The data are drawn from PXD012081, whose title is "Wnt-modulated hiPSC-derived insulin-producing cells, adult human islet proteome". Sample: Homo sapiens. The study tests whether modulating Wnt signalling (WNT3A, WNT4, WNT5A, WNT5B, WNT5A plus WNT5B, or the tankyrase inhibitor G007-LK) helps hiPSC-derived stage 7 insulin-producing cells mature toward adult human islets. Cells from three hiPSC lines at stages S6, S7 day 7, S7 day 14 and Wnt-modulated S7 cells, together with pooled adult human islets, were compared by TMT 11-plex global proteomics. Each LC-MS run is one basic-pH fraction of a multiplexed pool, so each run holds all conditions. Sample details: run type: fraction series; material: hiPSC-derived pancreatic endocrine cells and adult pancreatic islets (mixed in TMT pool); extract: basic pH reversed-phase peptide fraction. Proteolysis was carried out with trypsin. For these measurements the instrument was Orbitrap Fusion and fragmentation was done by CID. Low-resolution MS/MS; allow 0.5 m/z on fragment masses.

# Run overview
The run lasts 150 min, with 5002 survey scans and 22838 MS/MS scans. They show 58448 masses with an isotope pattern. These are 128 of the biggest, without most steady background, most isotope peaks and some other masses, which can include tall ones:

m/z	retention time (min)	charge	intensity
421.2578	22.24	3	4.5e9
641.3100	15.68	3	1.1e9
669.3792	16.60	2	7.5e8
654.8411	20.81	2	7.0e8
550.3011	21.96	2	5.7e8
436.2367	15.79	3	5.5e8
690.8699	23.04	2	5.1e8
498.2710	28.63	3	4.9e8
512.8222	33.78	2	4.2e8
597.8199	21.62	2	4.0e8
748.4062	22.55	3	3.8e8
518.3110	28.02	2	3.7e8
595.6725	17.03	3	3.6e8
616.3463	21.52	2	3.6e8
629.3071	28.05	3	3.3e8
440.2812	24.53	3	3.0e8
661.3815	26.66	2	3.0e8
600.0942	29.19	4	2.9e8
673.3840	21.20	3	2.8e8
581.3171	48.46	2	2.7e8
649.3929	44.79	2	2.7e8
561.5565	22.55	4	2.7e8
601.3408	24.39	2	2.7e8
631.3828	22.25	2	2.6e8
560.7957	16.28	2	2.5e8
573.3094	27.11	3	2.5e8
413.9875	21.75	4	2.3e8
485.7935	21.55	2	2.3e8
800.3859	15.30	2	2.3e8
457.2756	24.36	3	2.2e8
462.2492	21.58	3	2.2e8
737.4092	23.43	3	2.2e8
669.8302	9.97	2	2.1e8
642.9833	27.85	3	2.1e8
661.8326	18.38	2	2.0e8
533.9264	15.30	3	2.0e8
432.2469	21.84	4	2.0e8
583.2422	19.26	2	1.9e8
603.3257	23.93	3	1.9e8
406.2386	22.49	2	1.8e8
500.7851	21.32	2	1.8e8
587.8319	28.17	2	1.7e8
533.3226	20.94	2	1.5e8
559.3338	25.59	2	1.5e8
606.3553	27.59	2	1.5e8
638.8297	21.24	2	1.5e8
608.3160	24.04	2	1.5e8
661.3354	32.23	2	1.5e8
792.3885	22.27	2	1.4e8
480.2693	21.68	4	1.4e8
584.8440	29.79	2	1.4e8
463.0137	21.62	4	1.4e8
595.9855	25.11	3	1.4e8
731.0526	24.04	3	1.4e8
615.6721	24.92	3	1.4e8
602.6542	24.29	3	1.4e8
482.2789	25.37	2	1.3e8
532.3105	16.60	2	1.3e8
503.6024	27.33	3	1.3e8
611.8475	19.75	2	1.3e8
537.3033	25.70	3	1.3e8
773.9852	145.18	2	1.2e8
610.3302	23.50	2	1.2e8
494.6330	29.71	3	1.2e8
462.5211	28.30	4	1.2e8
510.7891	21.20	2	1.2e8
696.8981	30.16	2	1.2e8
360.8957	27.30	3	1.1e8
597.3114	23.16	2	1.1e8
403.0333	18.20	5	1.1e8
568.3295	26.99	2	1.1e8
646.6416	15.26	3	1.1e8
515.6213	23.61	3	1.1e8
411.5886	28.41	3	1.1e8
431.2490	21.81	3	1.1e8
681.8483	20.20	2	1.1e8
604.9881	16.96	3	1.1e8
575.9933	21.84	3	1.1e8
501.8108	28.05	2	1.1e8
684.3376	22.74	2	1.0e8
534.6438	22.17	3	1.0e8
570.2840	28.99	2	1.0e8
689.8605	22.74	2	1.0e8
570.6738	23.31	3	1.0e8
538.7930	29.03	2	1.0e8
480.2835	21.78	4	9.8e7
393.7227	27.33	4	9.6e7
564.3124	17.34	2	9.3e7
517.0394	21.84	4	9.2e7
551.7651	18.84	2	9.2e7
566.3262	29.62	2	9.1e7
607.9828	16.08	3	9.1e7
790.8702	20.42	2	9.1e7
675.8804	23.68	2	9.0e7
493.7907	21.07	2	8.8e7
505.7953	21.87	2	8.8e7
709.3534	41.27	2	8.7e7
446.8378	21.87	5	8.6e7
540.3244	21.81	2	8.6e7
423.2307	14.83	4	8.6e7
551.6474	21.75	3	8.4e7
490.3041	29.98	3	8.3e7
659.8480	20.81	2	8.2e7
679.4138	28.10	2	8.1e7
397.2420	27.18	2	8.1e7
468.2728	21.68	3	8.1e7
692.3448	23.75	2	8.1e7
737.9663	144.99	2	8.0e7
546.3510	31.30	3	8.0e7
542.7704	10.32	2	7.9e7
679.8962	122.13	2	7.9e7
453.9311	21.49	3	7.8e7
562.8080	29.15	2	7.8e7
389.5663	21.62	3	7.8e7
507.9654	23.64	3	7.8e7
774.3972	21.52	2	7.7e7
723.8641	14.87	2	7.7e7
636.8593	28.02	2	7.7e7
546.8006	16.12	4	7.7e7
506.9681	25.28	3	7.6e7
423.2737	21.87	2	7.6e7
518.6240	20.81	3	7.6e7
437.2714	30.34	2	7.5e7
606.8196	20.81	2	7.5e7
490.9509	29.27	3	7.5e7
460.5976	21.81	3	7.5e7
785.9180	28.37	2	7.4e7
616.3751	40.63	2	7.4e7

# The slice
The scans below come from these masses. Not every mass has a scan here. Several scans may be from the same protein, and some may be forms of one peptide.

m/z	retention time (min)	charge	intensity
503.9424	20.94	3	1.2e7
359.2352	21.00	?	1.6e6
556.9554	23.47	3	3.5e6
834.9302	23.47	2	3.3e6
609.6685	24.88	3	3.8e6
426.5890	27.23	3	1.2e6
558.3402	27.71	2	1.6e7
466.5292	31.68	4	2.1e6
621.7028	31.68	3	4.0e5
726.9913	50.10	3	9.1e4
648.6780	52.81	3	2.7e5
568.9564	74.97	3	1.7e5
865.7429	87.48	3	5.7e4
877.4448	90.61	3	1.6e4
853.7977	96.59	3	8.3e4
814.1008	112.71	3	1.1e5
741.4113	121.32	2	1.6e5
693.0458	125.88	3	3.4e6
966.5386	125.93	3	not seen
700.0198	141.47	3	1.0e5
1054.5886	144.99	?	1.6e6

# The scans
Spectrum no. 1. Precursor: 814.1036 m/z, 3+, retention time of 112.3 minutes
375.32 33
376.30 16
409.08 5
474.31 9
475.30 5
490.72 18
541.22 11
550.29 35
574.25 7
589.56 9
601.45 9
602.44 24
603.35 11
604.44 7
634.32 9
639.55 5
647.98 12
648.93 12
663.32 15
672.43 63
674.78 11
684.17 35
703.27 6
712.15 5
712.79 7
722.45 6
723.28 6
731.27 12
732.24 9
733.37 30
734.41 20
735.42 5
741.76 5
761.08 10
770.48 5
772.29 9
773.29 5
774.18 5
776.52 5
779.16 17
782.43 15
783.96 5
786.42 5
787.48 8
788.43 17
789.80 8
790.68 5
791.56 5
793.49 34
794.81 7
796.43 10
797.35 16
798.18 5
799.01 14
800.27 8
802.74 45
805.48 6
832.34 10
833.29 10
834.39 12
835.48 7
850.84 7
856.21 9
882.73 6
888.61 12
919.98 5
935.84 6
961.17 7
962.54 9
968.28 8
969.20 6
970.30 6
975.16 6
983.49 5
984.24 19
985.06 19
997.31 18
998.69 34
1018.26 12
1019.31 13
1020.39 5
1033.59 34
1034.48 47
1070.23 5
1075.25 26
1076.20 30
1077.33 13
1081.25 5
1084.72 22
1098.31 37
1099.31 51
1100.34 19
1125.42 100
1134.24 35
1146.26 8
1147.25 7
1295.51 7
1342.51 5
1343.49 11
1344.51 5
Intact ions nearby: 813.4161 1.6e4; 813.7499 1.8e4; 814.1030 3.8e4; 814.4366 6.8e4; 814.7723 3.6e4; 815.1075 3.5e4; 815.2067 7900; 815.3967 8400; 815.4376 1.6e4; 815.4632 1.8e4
Fragment assignments:
- b7, 1098.31
- b17++, 1033.59
- y3, 375.32
- b4, 733.37
- y10, 1075.25
- b16++, 984.24
- b6, 997.31
- y9, 1018.26
- b5, 834.39
- y6, 731.27
- y7, 832.34
- y4, 474.31
- b3, 634.32
- y11, 1146.26
- y8, 961.17
- b5 iso1, 835.48
- y11 iso1, 1147.25
- y14++, 722.45
- y13, 1342.51
ID: [TMT6plex]-QYLVTYTPVAGGETQEVTVR
How sure: confident
From: Collagen alpha-1(XII) chain (COL12A1, Q99715)

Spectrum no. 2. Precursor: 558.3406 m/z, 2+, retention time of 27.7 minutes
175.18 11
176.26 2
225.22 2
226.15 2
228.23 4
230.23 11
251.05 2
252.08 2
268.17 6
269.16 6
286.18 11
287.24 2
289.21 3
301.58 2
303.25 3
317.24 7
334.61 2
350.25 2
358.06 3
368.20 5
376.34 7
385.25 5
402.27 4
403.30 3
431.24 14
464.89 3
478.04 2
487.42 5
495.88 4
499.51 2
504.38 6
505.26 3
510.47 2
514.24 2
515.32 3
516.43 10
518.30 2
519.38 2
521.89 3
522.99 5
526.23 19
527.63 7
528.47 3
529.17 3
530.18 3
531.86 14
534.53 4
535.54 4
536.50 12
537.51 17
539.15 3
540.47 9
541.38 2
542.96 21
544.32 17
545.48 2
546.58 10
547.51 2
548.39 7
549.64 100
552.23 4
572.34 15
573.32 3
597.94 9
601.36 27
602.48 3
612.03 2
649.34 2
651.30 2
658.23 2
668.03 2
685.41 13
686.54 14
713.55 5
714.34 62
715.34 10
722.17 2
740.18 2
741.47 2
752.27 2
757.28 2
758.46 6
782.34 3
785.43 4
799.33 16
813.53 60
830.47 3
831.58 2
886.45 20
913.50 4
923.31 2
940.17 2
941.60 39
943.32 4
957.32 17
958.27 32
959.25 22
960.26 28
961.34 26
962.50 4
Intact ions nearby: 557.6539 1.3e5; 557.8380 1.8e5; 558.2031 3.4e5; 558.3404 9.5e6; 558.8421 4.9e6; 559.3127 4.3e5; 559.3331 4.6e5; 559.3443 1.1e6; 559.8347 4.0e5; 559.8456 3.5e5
Fragment assignments:
- precursor-H2O++, 549.64
- b5, 714.34
- b6, 813.53
- b7, 941.60
- b4, 601.36
- b3-H2O, 526.23
- b3, 544.32
- y7, 799.33
- y5, 572.34
- b2, 431.24
- y6, 685.41
- y2-NH3, 286.18
- y1, 175.18
- b5 iso1, 715.34
- a3, 516.43
- b1, 317.24
- y3-NH3, 385.25
- y3, 402.27
- y4, 515.32
- b4 iso1, 602.48
- y2, 303.25
- a1, 289.21
- b3 iso1, 545.48
ID: [TMT6plex]-SNLGLVQR
How sure: confident
From: H(+)/Cl(-) exchange transporter 7 (CLCN7, P51798)

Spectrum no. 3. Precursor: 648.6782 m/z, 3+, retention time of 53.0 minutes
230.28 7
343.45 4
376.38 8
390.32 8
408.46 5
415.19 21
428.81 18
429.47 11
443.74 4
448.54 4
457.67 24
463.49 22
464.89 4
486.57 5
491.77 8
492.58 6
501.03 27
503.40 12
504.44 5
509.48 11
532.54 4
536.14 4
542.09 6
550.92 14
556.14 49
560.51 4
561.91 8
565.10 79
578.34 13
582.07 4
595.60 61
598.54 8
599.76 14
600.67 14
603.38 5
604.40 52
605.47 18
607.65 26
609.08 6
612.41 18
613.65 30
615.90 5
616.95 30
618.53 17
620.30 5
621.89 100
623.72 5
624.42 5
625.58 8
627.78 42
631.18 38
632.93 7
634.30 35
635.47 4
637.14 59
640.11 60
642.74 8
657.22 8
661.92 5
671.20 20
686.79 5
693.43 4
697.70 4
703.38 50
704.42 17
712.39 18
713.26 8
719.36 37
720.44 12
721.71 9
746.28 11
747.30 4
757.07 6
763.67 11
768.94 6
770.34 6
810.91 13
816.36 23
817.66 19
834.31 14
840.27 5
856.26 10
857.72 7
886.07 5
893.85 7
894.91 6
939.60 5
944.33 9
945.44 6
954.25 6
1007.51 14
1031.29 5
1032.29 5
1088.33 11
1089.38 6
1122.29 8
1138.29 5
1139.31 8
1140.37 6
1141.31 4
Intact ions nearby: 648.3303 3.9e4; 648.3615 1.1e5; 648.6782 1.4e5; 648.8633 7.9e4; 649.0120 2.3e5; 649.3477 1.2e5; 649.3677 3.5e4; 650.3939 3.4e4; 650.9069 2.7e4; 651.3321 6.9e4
Fragment assignments:
- b8++, 565.10
- y5 or b3, 604.40
- y6, 703.38
- b4, 719.36
- y11++, 613.65
- b7++, 501.03
- y7, 816.36
- y12++ or b10++, 671.20
- b5++, 428.81
- b11-H2O++ or y13-H2O++, 712.39
- b9-H2O++, 612.41
- y6 iso1, 704.42
- y4 or b2, 503.40
- b4 iso1, 720.44
- b5, 856.26
- y13++ or b11++, 721.71
- b7-H2O++, 491.77
- precursor-H2O+++, 642.74
- y3, 390.32
ID: [TMT6plex]-LC[Carbamidomethyl]TDHGSQLVTITNR
How sure: confident
From: C-type mannose receptor 2 (MRC2, Q9UBG0)

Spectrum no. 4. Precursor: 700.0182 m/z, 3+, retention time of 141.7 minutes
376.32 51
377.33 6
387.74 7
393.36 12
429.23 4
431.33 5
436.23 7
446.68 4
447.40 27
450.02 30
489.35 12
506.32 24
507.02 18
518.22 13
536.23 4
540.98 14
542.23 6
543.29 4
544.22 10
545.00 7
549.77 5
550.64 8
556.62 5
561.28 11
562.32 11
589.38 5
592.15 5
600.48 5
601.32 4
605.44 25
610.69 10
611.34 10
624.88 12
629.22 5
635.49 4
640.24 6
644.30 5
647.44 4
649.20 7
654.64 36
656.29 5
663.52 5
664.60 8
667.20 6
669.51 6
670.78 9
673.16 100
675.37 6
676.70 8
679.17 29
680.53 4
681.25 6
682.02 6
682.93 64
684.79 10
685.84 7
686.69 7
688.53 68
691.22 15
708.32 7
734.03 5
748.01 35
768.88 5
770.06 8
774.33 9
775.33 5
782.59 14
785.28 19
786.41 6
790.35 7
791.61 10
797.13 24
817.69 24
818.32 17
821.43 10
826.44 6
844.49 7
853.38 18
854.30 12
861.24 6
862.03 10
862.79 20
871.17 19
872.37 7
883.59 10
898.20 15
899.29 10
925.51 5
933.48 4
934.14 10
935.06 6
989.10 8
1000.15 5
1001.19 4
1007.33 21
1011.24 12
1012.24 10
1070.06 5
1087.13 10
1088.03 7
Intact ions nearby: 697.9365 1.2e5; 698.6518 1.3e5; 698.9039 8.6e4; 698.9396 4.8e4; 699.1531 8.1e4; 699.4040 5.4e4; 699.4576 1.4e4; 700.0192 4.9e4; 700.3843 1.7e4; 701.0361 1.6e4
Fragment assignments:
- b9-H2O++, 605.44
- b5, 785.28
- y7, 871.17
- b6, 898.20
- y6-NH3, 691.22
- y5, 561.28
- y9, 1087.13
- b6 iso1, 899.29
- y9++, 544.22
- b14++, 934.14
- b13++, 883.59
- y9 iso1, 1088.03
- y7 iso1, 872.37
- b5 iso1, 786.41
- b3, 542.23
- y8, 1000.15
ID: [TMT6plex]-QALQDLLSEYM[Oxidation]NNTGR
How sure: confident
From: Catenin alpha-2 (CTNNA2, P26232)

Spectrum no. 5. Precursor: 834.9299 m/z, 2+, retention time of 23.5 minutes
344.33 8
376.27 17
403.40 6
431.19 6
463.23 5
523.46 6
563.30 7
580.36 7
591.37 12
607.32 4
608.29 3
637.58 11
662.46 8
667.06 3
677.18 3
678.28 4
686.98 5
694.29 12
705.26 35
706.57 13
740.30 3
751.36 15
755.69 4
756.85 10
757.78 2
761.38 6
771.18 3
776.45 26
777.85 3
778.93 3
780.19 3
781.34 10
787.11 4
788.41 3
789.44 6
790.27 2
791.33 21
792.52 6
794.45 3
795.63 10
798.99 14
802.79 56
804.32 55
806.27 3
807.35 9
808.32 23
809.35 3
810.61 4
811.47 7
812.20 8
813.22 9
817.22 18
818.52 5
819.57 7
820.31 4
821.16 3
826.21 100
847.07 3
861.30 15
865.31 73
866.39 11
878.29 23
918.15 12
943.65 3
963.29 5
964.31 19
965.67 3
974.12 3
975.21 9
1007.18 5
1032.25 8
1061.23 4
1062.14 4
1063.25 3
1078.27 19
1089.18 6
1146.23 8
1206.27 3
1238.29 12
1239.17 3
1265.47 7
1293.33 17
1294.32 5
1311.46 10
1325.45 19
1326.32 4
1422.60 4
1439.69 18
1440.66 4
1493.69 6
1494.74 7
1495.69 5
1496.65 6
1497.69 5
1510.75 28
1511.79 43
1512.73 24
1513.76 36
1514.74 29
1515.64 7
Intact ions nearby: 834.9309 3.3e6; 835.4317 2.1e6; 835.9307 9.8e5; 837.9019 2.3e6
Fragment assignments:
- precursor-H2O++, 826.21
- y8, 865.31
- b5, 804.32
- b4, 705.26
- y7, 808.32
- y7-NH3, 791.33
- y9, 964.31
- y12, 1325.45
- y10, 1078.27
- y1 or y6++, 376.27
- b12, 1293.33
- b6, 861.30
- y6, 751.36
- b7, 918.15
- y5, 694.29
- y11, 1238.29
- b3, 591.37
- y8 iso1, 866.39
- b8, 975.21
- b11, 1146.23
- b1, 344.33
- b9, 1032.25
- y3, 580.36
- b2, 431.19
- y7-NH3 iso1, 792.52
- b12 iso1, 1294.32
- y12 iso1, 1326.32
- b5-NH3, 787.11
- y7 iso1, 809.35
- y11 iso1, 1239.17
ID: [TMT6plex]-NSC[Carbamidomethyl]NVGGGGGGFK[TMT6plex]
How sure: confident
From: 7SK snRNA methylphosphate capping enzyme (MEPCE, Q7L2J0)

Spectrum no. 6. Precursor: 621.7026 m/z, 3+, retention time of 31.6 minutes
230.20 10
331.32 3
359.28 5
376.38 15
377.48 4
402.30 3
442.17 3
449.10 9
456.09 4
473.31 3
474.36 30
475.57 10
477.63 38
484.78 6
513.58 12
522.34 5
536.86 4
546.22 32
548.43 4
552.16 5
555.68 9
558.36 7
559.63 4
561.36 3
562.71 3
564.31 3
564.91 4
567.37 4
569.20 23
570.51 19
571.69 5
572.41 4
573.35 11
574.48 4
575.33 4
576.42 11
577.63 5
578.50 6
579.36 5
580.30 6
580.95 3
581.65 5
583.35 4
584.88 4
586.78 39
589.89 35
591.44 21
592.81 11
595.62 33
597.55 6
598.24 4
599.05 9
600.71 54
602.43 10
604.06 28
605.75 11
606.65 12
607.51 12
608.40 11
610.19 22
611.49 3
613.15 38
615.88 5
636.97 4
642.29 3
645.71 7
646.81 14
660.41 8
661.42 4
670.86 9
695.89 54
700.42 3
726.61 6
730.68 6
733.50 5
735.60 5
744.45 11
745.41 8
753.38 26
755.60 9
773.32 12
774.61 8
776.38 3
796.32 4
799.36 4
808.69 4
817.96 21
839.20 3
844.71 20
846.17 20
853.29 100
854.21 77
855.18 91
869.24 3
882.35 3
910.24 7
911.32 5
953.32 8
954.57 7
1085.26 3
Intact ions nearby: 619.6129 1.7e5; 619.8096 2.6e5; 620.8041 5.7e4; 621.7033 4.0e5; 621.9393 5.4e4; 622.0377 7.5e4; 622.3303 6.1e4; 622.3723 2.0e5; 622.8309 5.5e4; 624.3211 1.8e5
Fragment assignments:
- y8++, 695.89
- y4++, 477.63
- y5++, 546.22
- b2, 474.36
- y9++, 753.38
- y1, 376.38
- b5, 773.32
- b3, 573.35
- y6++, 602.43
- b4, 660.41
- y2, 733.50
- b3 iso1, 574.48
- b4 iso1, 661.42
- y1 iso1, 377.48
- b4-H2O, 642.29
ID: [TMT6plex]-EDVSLHGYK[TMT6plex]K[TMT6plex]
How sure: confident
From: Twinfilin-1 (TWF1, Q12792)

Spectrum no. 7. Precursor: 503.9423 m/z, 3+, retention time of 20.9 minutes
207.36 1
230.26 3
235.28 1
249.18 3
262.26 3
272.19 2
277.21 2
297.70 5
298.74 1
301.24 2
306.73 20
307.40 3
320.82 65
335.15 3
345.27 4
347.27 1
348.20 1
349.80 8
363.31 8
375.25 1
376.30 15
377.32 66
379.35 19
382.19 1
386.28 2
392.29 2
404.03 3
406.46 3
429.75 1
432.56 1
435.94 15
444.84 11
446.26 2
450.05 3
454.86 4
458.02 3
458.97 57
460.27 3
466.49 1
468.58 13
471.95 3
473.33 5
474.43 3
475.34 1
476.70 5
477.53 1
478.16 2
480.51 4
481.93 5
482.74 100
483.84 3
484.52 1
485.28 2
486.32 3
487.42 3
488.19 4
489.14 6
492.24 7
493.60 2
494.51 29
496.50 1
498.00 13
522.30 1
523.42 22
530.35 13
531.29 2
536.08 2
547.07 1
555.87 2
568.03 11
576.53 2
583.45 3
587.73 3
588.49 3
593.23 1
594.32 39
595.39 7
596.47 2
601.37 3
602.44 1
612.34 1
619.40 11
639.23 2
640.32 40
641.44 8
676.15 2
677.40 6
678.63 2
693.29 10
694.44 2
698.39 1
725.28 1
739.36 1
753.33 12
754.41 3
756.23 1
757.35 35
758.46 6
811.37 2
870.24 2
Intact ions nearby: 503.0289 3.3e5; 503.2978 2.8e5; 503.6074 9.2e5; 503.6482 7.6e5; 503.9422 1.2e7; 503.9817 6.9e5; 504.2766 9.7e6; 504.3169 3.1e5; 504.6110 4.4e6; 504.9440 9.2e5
Fragment assignments:
- b5++, 377.32
- b4++, 320.82
- b6++, 458.97
- b4, 640.32
- y3, 594.32
- y4, 757.35
- b7++, 494.51
- y2, 523.42
- y4++, 379.35
- y5++, 435.94
- y1, 376.30
- precursor-H2O+++, 498.00
- b5, 753.33
- b8++, 568.03
- b4 iso1, 641.44
- y3 iso1, 595.39
- y4 iso1, 758.46
- b1, 345.27
- y8++, 583.45
- b5 iso1, 754.41
- b2, 446.26
ID: [TMT6plex]-DTGHIYAM[Oxidation]K[TMT6plex]
How sure: confident
From: Serine/threonine-protein kinase 38-like (STK38L, Q9Y2H1)

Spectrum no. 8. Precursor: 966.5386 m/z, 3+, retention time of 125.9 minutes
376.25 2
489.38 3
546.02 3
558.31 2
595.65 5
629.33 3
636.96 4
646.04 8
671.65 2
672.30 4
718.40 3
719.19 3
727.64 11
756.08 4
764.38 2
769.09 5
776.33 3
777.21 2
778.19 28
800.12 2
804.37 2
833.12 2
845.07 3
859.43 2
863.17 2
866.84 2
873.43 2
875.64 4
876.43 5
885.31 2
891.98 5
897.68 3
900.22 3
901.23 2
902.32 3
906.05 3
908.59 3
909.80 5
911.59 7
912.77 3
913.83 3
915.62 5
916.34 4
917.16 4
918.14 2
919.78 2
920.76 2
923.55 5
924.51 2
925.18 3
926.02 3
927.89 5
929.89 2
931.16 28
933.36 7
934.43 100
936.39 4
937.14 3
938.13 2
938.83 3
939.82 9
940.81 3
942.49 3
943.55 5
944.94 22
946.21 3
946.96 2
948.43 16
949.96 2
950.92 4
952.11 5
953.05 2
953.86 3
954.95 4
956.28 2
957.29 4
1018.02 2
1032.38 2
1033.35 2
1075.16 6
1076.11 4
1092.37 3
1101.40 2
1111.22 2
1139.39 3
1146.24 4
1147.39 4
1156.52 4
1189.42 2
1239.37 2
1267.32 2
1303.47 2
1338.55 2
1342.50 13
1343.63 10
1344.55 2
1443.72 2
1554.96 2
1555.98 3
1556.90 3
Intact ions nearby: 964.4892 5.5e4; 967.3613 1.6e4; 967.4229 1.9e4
Fragment assignments:
- b9++, 778.19
- b13-H2O++, 931.16
- b8++, 727.64
- b13++, 939.82
- b12++, 911.59
- y13++, 672.30
- b9, 1554.96
- y15++, 804.37
ID: [TMT6plex]-VK[TMT6plex]QYLVTYTPVAGGETQ[Deamidated]EVTVR
How sure: leaning
From: Collagen alpha-1(XII) chain (COL12A1, Q99715), if the peptide is right

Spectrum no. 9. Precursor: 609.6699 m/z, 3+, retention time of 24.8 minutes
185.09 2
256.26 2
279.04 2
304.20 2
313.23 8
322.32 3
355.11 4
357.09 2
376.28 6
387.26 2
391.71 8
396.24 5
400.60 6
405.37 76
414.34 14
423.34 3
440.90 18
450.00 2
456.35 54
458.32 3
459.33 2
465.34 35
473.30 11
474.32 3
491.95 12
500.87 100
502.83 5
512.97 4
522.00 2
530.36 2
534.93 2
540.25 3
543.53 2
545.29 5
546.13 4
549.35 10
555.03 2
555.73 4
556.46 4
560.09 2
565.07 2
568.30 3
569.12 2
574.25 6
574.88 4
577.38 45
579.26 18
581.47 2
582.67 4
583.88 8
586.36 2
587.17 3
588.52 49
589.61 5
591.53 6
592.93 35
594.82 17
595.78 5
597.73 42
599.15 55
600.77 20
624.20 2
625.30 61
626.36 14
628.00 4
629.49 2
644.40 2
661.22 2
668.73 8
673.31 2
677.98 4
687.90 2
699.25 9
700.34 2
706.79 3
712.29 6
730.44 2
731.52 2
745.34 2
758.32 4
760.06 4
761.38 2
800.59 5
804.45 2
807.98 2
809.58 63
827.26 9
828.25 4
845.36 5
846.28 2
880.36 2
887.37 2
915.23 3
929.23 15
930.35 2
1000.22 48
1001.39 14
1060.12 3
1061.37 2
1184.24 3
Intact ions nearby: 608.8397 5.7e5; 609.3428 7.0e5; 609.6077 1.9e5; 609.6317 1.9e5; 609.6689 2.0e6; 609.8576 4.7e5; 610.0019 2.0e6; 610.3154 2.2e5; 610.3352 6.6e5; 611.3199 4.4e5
Fragment assignments: none made
ID: unknown

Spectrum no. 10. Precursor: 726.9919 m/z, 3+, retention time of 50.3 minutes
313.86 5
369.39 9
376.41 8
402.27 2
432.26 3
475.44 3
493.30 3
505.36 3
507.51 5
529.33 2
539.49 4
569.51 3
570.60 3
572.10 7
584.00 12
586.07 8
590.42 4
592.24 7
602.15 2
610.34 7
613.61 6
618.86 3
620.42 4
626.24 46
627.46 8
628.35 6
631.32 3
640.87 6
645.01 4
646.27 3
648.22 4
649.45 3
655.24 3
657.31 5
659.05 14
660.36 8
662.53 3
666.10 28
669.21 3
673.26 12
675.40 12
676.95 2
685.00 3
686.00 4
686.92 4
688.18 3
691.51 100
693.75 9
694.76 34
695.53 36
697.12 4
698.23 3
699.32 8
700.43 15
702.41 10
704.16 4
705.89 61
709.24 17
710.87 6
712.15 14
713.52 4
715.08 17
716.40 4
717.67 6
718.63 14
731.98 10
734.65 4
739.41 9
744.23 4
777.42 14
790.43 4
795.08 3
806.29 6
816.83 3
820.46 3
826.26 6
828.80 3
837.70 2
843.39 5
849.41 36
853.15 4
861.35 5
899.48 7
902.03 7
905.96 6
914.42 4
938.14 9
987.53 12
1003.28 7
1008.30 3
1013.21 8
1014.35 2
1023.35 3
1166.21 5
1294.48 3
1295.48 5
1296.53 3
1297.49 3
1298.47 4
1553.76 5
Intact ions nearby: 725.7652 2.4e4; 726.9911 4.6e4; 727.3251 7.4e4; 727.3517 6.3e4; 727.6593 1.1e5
Fragment assignments:
- y5, 626.24
- b5, 849.41
- y11++, 666.10
- b11++, 777.42
- b10-H2O++, 712.15
- b8++, 584.00
- y3, 369.39
- y6, 739.41
- y7, 899.48
- b11, 1553.76
- y8++, 507.51
- b4-H2O, 716.40
- y4, 529.33
ID: [TMT6plex]-C[Carbamidomethyl]ENTDPGYNC[Carbamidomethyl]LPC[Carbamidomethyl]PPR
How sure: confident
From: Thrombospondin-1 (THBS1, P07996)

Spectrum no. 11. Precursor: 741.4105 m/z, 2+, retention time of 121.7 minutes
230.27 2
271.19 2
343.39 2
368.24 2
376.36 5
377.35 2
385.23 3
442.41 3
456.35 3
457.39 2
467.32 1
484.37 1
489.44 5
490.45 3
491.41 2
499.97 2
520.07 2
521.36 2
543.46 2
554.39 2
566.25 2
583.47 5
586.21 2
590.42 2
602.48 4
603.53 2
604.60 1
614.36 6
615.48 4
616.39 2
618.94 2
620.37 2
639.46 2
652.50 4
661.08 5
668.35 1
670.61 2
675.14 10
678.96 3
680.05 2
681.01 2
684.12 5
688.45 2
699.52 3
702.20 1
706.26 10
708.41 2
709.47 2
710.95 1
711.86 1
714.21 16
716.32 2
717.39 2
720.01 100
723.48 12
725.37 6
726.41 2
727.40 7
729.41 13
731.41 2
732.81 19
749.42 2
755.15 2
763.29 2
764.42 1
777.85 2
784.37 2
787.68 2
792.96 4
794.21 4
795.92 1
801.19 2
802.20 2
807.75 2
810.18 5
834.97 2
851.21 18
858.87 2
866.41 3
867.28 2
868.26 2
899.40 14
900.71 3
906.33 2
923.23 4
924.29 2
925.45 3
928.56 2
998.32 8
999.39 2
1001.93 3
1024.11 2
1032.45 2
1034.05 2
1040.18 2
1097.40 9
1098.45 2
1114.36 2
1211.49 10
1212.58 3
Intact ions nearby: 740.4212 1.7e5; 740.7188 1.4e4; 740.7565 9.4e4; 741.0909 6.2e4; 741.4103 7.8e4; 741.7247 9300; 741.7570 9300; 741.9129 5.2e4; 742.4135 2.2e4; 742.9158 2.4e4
Fragment assignments:
- y8-NH3, 851.21
- b7, 899.40
- b11++, 675.14
- b10, 1211.49
- b9, 1097.40
- b5, 727.40
- b4, 614.36
- b10 iso1, 1212.58
- b6, 784.37
- y7, 755.15
- b9 iso1, 1098.45
ID: [TMT6plex]-LVTAIGDVVNHD
How sure: confident
From: Glycogen phosphorylase, muscle form (PYGM, P11217)

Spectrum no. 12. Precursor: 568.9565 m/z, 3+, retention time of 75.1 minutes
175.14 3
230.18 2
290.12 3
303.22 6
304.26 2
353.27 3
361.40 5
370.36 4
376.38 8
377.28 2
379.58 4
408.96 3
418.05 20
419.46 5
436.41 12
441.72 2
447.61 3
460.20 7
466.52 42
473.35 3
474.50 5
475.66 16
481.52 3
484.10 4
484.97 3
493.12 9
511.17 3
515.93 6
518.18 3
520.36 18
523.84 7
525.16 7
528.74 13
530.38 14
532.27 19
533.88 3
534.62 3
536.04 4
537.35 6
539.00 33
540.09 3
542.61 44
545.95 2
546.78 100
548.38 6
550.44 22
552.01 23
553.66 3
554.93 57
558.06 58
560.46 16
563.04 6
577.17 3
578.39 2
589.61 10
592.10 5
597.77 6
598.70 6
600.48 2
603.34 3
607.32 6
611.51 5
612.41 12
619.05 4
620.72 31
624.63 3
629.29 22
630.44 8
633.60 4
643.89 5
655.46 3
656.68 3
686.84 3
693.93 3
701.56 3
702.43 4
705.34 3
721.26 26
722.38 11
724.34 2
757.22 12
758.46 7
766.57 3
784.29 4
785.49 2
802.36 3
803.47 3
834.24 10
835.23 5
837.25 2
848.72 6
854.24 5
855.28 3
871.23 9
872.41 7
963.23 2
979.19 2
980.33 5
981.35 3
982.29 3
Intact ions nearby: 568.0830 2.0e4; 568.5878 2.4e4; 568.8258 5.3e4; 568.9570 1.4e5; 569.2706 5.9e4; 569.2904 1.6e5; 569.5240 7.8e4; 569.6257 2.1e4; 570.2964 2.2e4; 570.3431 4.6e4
Fragment assignments:
- b7++, 539.00
- b8++, 620.72
- b4, 721.26
- y4, 629.29
- b5++, 418.05
- y5, 757.22
- y6++, 436.41
- b4 iso1, 722.38
- b5, 834.24
- y7++, 493.12
- y6, 871.23
- y4 iso1, 630.44
- b2, 460.20
- b3, 607.32
- b5 iso1, 835.23
- y1, 175.14
ID: [TMT6plex]-TEFNLNQYYQR
How sure: confident
From: Collagen alpha-1(XII) chain (COL12A1, Q99715)

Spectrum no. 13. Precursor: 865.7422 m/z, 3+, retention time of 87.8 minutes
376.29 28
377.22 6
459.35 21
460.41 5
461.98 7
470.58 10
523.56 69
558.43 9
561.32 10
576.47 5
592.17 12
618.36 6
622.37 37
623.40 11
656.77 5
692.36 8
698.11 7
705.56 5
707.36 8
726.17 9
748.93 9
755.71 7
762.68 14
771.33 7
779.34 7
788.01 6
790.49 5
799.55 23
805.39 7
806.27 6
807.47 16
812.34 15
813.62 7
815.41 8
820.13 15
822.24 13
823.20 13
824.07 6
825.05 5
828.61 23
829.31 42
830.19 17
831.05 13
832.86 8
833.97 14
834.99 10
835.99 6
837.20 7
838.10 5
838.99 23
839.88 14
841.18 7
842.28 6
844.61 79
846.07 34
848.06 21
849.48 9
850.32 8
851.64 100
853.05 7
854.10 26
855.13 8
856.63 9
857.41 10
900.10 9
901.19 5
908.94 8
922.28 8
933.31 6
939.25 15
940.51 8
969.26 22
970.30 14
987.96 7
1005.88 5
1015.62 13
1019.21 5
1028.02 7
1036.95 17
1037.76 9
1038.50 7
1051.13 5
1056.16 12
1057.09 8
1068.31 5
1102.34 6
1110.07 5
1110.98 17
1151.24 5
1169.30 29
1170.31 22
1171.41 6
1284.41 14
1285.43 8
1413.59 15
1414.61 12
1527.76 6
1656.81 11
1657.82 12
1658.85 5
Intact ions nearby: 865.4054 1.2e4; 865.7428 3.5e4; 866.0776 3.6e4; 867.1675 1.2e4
Fragment assignments:
- y2, 523.56
- b12++, 829.31
- y3, 622.37
- y1, 376.29
- b6, 969.26
- b15++, 1036.95
- b10, 1413.59
- y5, 939.25
- b9, 1284.41
- b6 iso1, 970.30
- b5, 822.24
- b12 iso1, 1657.82
- b10 iso1, 1414.61
- b3 or y12+++, 592.17
- y3 iso1, 623.40
- b12, 1656.81
- b13-H2O++, 900.10
- b9 iso1, 1285.43
- b13++, 908.94
- y4, 779.34
- b7-H2O, 1038.50
- b11, 1527.76
- y1 iso1, 377.22
- y6, 1068.31
ID: [TMT6plex]-YAQDDFSLDENEC[Carbamidomethyl]R[Deamidated]VM[Oxidation]K[TMT6plex]
How sure: fairly confident
From: Neuronal migration protein doublecortin (DCX, O43602)

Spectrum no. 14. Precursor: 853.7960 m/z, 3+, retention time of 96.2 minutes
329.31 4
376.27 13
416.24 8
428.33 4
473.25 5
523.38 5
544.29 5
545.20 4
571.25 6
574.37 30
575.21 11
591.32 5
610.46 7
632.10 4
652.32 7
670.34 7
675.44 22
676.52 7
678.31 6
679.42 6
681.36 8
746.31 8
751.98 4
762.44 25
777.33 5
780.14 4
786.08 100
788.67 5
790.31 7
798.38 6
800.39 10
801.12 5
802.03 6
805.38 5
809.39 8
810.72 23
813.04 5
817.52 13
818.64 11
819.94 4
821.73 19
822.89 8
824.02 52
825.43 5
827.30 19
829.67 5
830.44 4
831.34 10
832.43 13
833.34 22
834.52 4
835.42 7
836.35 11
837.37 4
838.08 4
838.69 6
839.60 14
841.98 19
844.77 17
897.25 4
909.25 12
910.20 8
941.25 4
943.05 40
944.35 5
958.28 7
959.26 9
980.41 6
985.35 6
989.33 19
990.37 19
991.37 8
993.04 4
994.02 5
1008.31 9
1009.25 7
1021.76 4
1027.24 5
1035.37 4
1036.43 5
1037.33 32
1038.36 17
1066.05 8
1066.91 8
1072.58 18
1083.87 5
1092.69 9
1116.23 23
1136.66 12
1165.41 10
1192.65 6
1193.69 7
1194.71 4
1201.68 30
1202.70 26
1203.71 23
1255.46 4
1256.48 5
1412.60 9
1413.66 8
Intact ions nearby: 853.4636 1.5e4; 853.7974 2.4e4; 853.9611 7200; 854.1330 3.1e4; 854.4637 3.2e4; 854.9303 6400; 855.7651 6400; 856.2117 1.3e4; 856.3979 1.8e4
Fragment assignments:
- y15++, 786.08
- y9, 943.05
- y21++, 1116.23
- b7, 989.33
- y10, 1072.58
- b15++, 909.25
- b17++, 1008.31
- y13, 1412.60
- y20++, 1066.91
- b13++, 809.39
- y13 iso1, 1413.66
- b4, 678.31
- b3, 591.32
- y12, 1256.48
ID: [TMT6plex]-VVYSPVDGTRPSESIVVPGN[Deamidated]TR
How sure: leaning
Other candidates: [TMT6plex]-VVYSPVDGTRPSESIVVPGNTR[Deamidated], doubtful
The doubt is over which residue is modified.
From: Collagen alpha-1(XII) chain (COL12A1, Q99715)

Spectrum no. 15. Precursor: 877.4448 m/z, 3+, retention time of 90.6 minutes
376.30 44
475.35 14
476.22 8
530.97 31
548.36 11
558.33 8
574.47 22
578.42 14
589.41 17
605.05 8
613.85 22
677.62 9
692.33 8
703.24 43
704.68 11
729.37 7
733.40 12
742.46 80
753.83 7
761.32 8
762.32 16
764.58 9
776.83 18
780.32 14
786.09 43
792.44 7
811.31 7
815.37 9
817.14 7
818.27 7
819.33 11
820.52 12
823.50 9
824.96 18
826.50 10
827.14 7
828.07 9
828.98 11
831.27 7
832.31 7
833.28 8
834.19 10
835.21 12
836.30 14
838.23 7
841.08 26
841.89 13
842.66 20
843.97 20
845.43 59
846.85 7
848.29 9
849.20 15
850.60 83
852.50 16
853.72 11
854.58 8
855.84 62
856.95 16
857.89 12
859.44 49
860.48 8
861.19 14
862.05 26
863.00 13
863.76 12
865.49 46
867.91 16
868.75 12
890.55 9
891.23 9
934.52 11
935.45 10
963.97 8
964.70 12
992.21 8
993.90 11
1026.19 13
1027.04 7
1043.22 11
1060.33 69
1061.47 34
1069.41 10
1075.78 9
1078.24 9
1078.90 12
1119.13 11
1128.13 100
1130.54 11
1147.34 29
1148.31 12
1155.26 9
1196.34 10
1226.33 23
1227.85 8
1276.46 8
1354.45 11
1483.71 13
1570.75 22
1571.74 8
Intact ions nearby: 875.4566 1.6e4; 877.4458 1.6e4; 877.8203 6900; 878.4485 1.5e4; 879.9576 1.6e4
Fragment assignments:
- b18++, 1128.13
- y5, 850.60
- b11++, 742.46
- y7, 1060.33
- y1, 376.30
- y4, 703.24
- b12++, 786.09
- y7 iso1, 1061.47
- y7++, 530.97
- b9, 1226.33
- b9++, 613.85
- b12, 1570.75
- y8++, 574.47
- y3, 589.41
- b5-H2O, 762.32
- b5, 780.32
- y2, 475.35
- b11, 1483.71
- b11-H2O++, 733.40
- b15++, 964.70
- b10, 1354.45
- b18-H2O++, 1119.13
- y8-NH3, 1130.54
- b8, 1155.26
- b14++, 891.23
- y9, 1276.46
- b12 iso1, 1571.74
- y11-H2O++, 729.37
ID: [TMT6plex]-QSSM[Oxidation]TVM[Oxidation]EAQESPLFNNVK[TMT6plex]
How sure: confident
From: Vacuolar protein-sorting-associated protein 25 (VPS25, Q9BRG1)

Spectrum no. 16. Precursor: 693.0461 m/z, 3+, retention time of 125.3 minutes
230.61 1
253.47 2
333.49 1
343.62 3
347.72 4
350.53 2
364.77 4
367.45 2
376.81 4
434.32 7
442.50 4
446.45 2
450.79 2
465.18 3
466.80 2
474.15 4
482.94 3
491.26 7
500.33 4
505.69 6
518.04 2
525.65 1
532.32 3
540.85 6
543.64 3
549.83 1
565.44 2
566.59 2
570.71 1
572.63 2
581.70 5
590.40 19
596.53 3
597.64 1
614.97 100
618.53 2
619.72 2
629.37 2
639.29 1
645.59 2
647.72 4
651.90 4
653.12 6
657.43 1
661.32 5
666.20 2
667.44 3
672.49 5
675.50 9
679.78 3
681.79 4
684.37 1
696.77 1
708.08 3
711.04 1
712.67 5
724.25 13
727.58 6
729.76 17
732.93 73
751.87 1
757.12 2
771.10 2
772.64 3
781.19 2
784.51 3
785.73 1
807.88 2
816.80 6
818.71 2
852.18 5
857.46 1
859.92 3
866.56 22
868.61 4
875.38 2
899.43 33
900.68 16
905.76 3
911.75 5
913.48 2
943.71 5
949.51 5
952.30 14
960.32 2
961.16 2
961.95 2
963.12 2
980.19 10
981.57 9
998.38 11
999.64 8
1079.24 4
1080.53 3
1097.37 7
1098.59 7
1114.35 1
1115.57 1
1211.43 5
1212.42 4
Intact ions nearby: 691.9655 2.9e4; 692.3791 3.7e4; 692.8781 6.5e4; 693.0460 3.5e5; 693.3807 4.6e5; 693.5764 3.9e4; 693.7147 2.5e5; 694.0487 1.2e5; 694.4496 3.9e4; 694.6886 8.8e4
Against scan 11, this peptide measures about 595.31 Da heavier. Recurring here: that scan's b5, b6 and b7.
Fragment assignments:
- b7, 899.43
- b17++, 952.30
- b12-NH3++ or y14-NH3++, 724.25
- b8, 998.38
- y9, 980.19
- b8-NH3, 981.57
- b5, 727.58
- b6, 784.51
ID: [TMT6plex]-LVTAIGDVVNHDPAVGDR
How sure: confident
From: Glycogen phosphorylase, muscle form (PYGM, P11217)

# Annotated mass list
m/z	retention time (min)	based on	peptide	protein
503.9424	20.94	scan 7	[TMT6plex]-DTGHIYAM[Oxidation]K[TMT6plex]	STK38L
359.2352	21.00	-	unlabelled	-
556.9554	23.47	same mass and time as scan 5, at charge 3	[TMT6plex]-NSC[Carbamidomethyl]NVGGGGGGFK[TMT6plex]	MEPCE
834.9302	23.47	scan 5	[TMT6plex]-NSC[Carbamidomethyl]NVGGGGGGFK[TMT6plex]	MEPCE
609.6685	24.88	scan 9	unlabelled	-
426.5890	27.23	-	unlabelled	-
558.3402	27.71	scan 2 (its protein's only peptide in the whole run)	[TMT6plex]-SNLGLVQR	CLCN7 (rests on one peptide)
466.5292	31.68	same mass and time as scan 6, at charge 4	[TMT6plex]-EDVSLHGYK[TMT6plex]K[TMT6plex]	TWF1
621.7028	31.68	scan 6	[TMT6plex]-EDVSLHGYK[TMT6plex]K[TMT6plex]	TWF1
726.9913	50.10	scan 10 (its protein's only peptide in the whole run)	[TMT6plex]-C[Carbamidomethyl]ENTDPGYNC[Carbamidomethyl]LPC[Carbamidomethyl]PPR	THBS1 (rests on one peptide)
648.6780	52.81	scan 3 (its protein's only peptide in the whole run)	[TMT6plex]-LC[Carbamidomethyl]TDHGSQLVTITNR	MRC2 (rests on one peptide)
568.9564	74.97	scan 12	[TMT6plex]-TEFNLNQYYQR	COL12A1
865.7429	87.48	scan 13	[TMT6plex]-YAQDDFSLDENEC[Carbamidomethyl]R[Deamidated]VM[Oxidation]K[TMT6plex]	DCX
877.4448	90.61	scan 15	[TMT6plex]-QSSM[Oxidation]TVM[Oxidation]EAQESPLFNNVK[TMT6plex]	VPS25
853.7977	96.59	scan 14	[TMT6plex]-VVYSPVDGTRPSESIVVPGN[Deamidated]TR (site uncertain)	COL12A1
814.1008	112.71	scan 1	[TMT6plex]-QYLVTYTPVAGGETQEVTVR	COL12A1
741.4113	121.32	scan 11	[TMT6plex]-LVTAIGDVVNHD	PYGM
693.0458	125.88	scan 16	[TMT6plex]-LVTAIGDVVNHDPAVGDR	PYGM
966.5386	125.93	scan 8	[TMT6plex]-VK[TMT6plex]QYLVTYTPVAGGETQ[Deamidated]EVTVR (uncertain)	COL12A1, if the peptide is right
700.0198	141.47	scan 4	[TMT6plex]-QALQDLLSEYM[Oxidation]NNTGR	CTNNA2
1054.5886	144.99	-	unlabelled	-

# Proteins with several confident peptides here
- Scans 1, 12 and 14: 3 peptides of Collagen alpha-1(XII) chain (COL12A1, Q99715). These scans cover residues 190-200, 843-862 and 1966-1987 of its 3063 residues. Scan 8 may belong here too.
- Scans 11 and 16: 2 peptides of Glycogen phosphorylase, muscle form (PYGM, P11217). These scans cover residues 623-640 of its 842 residues.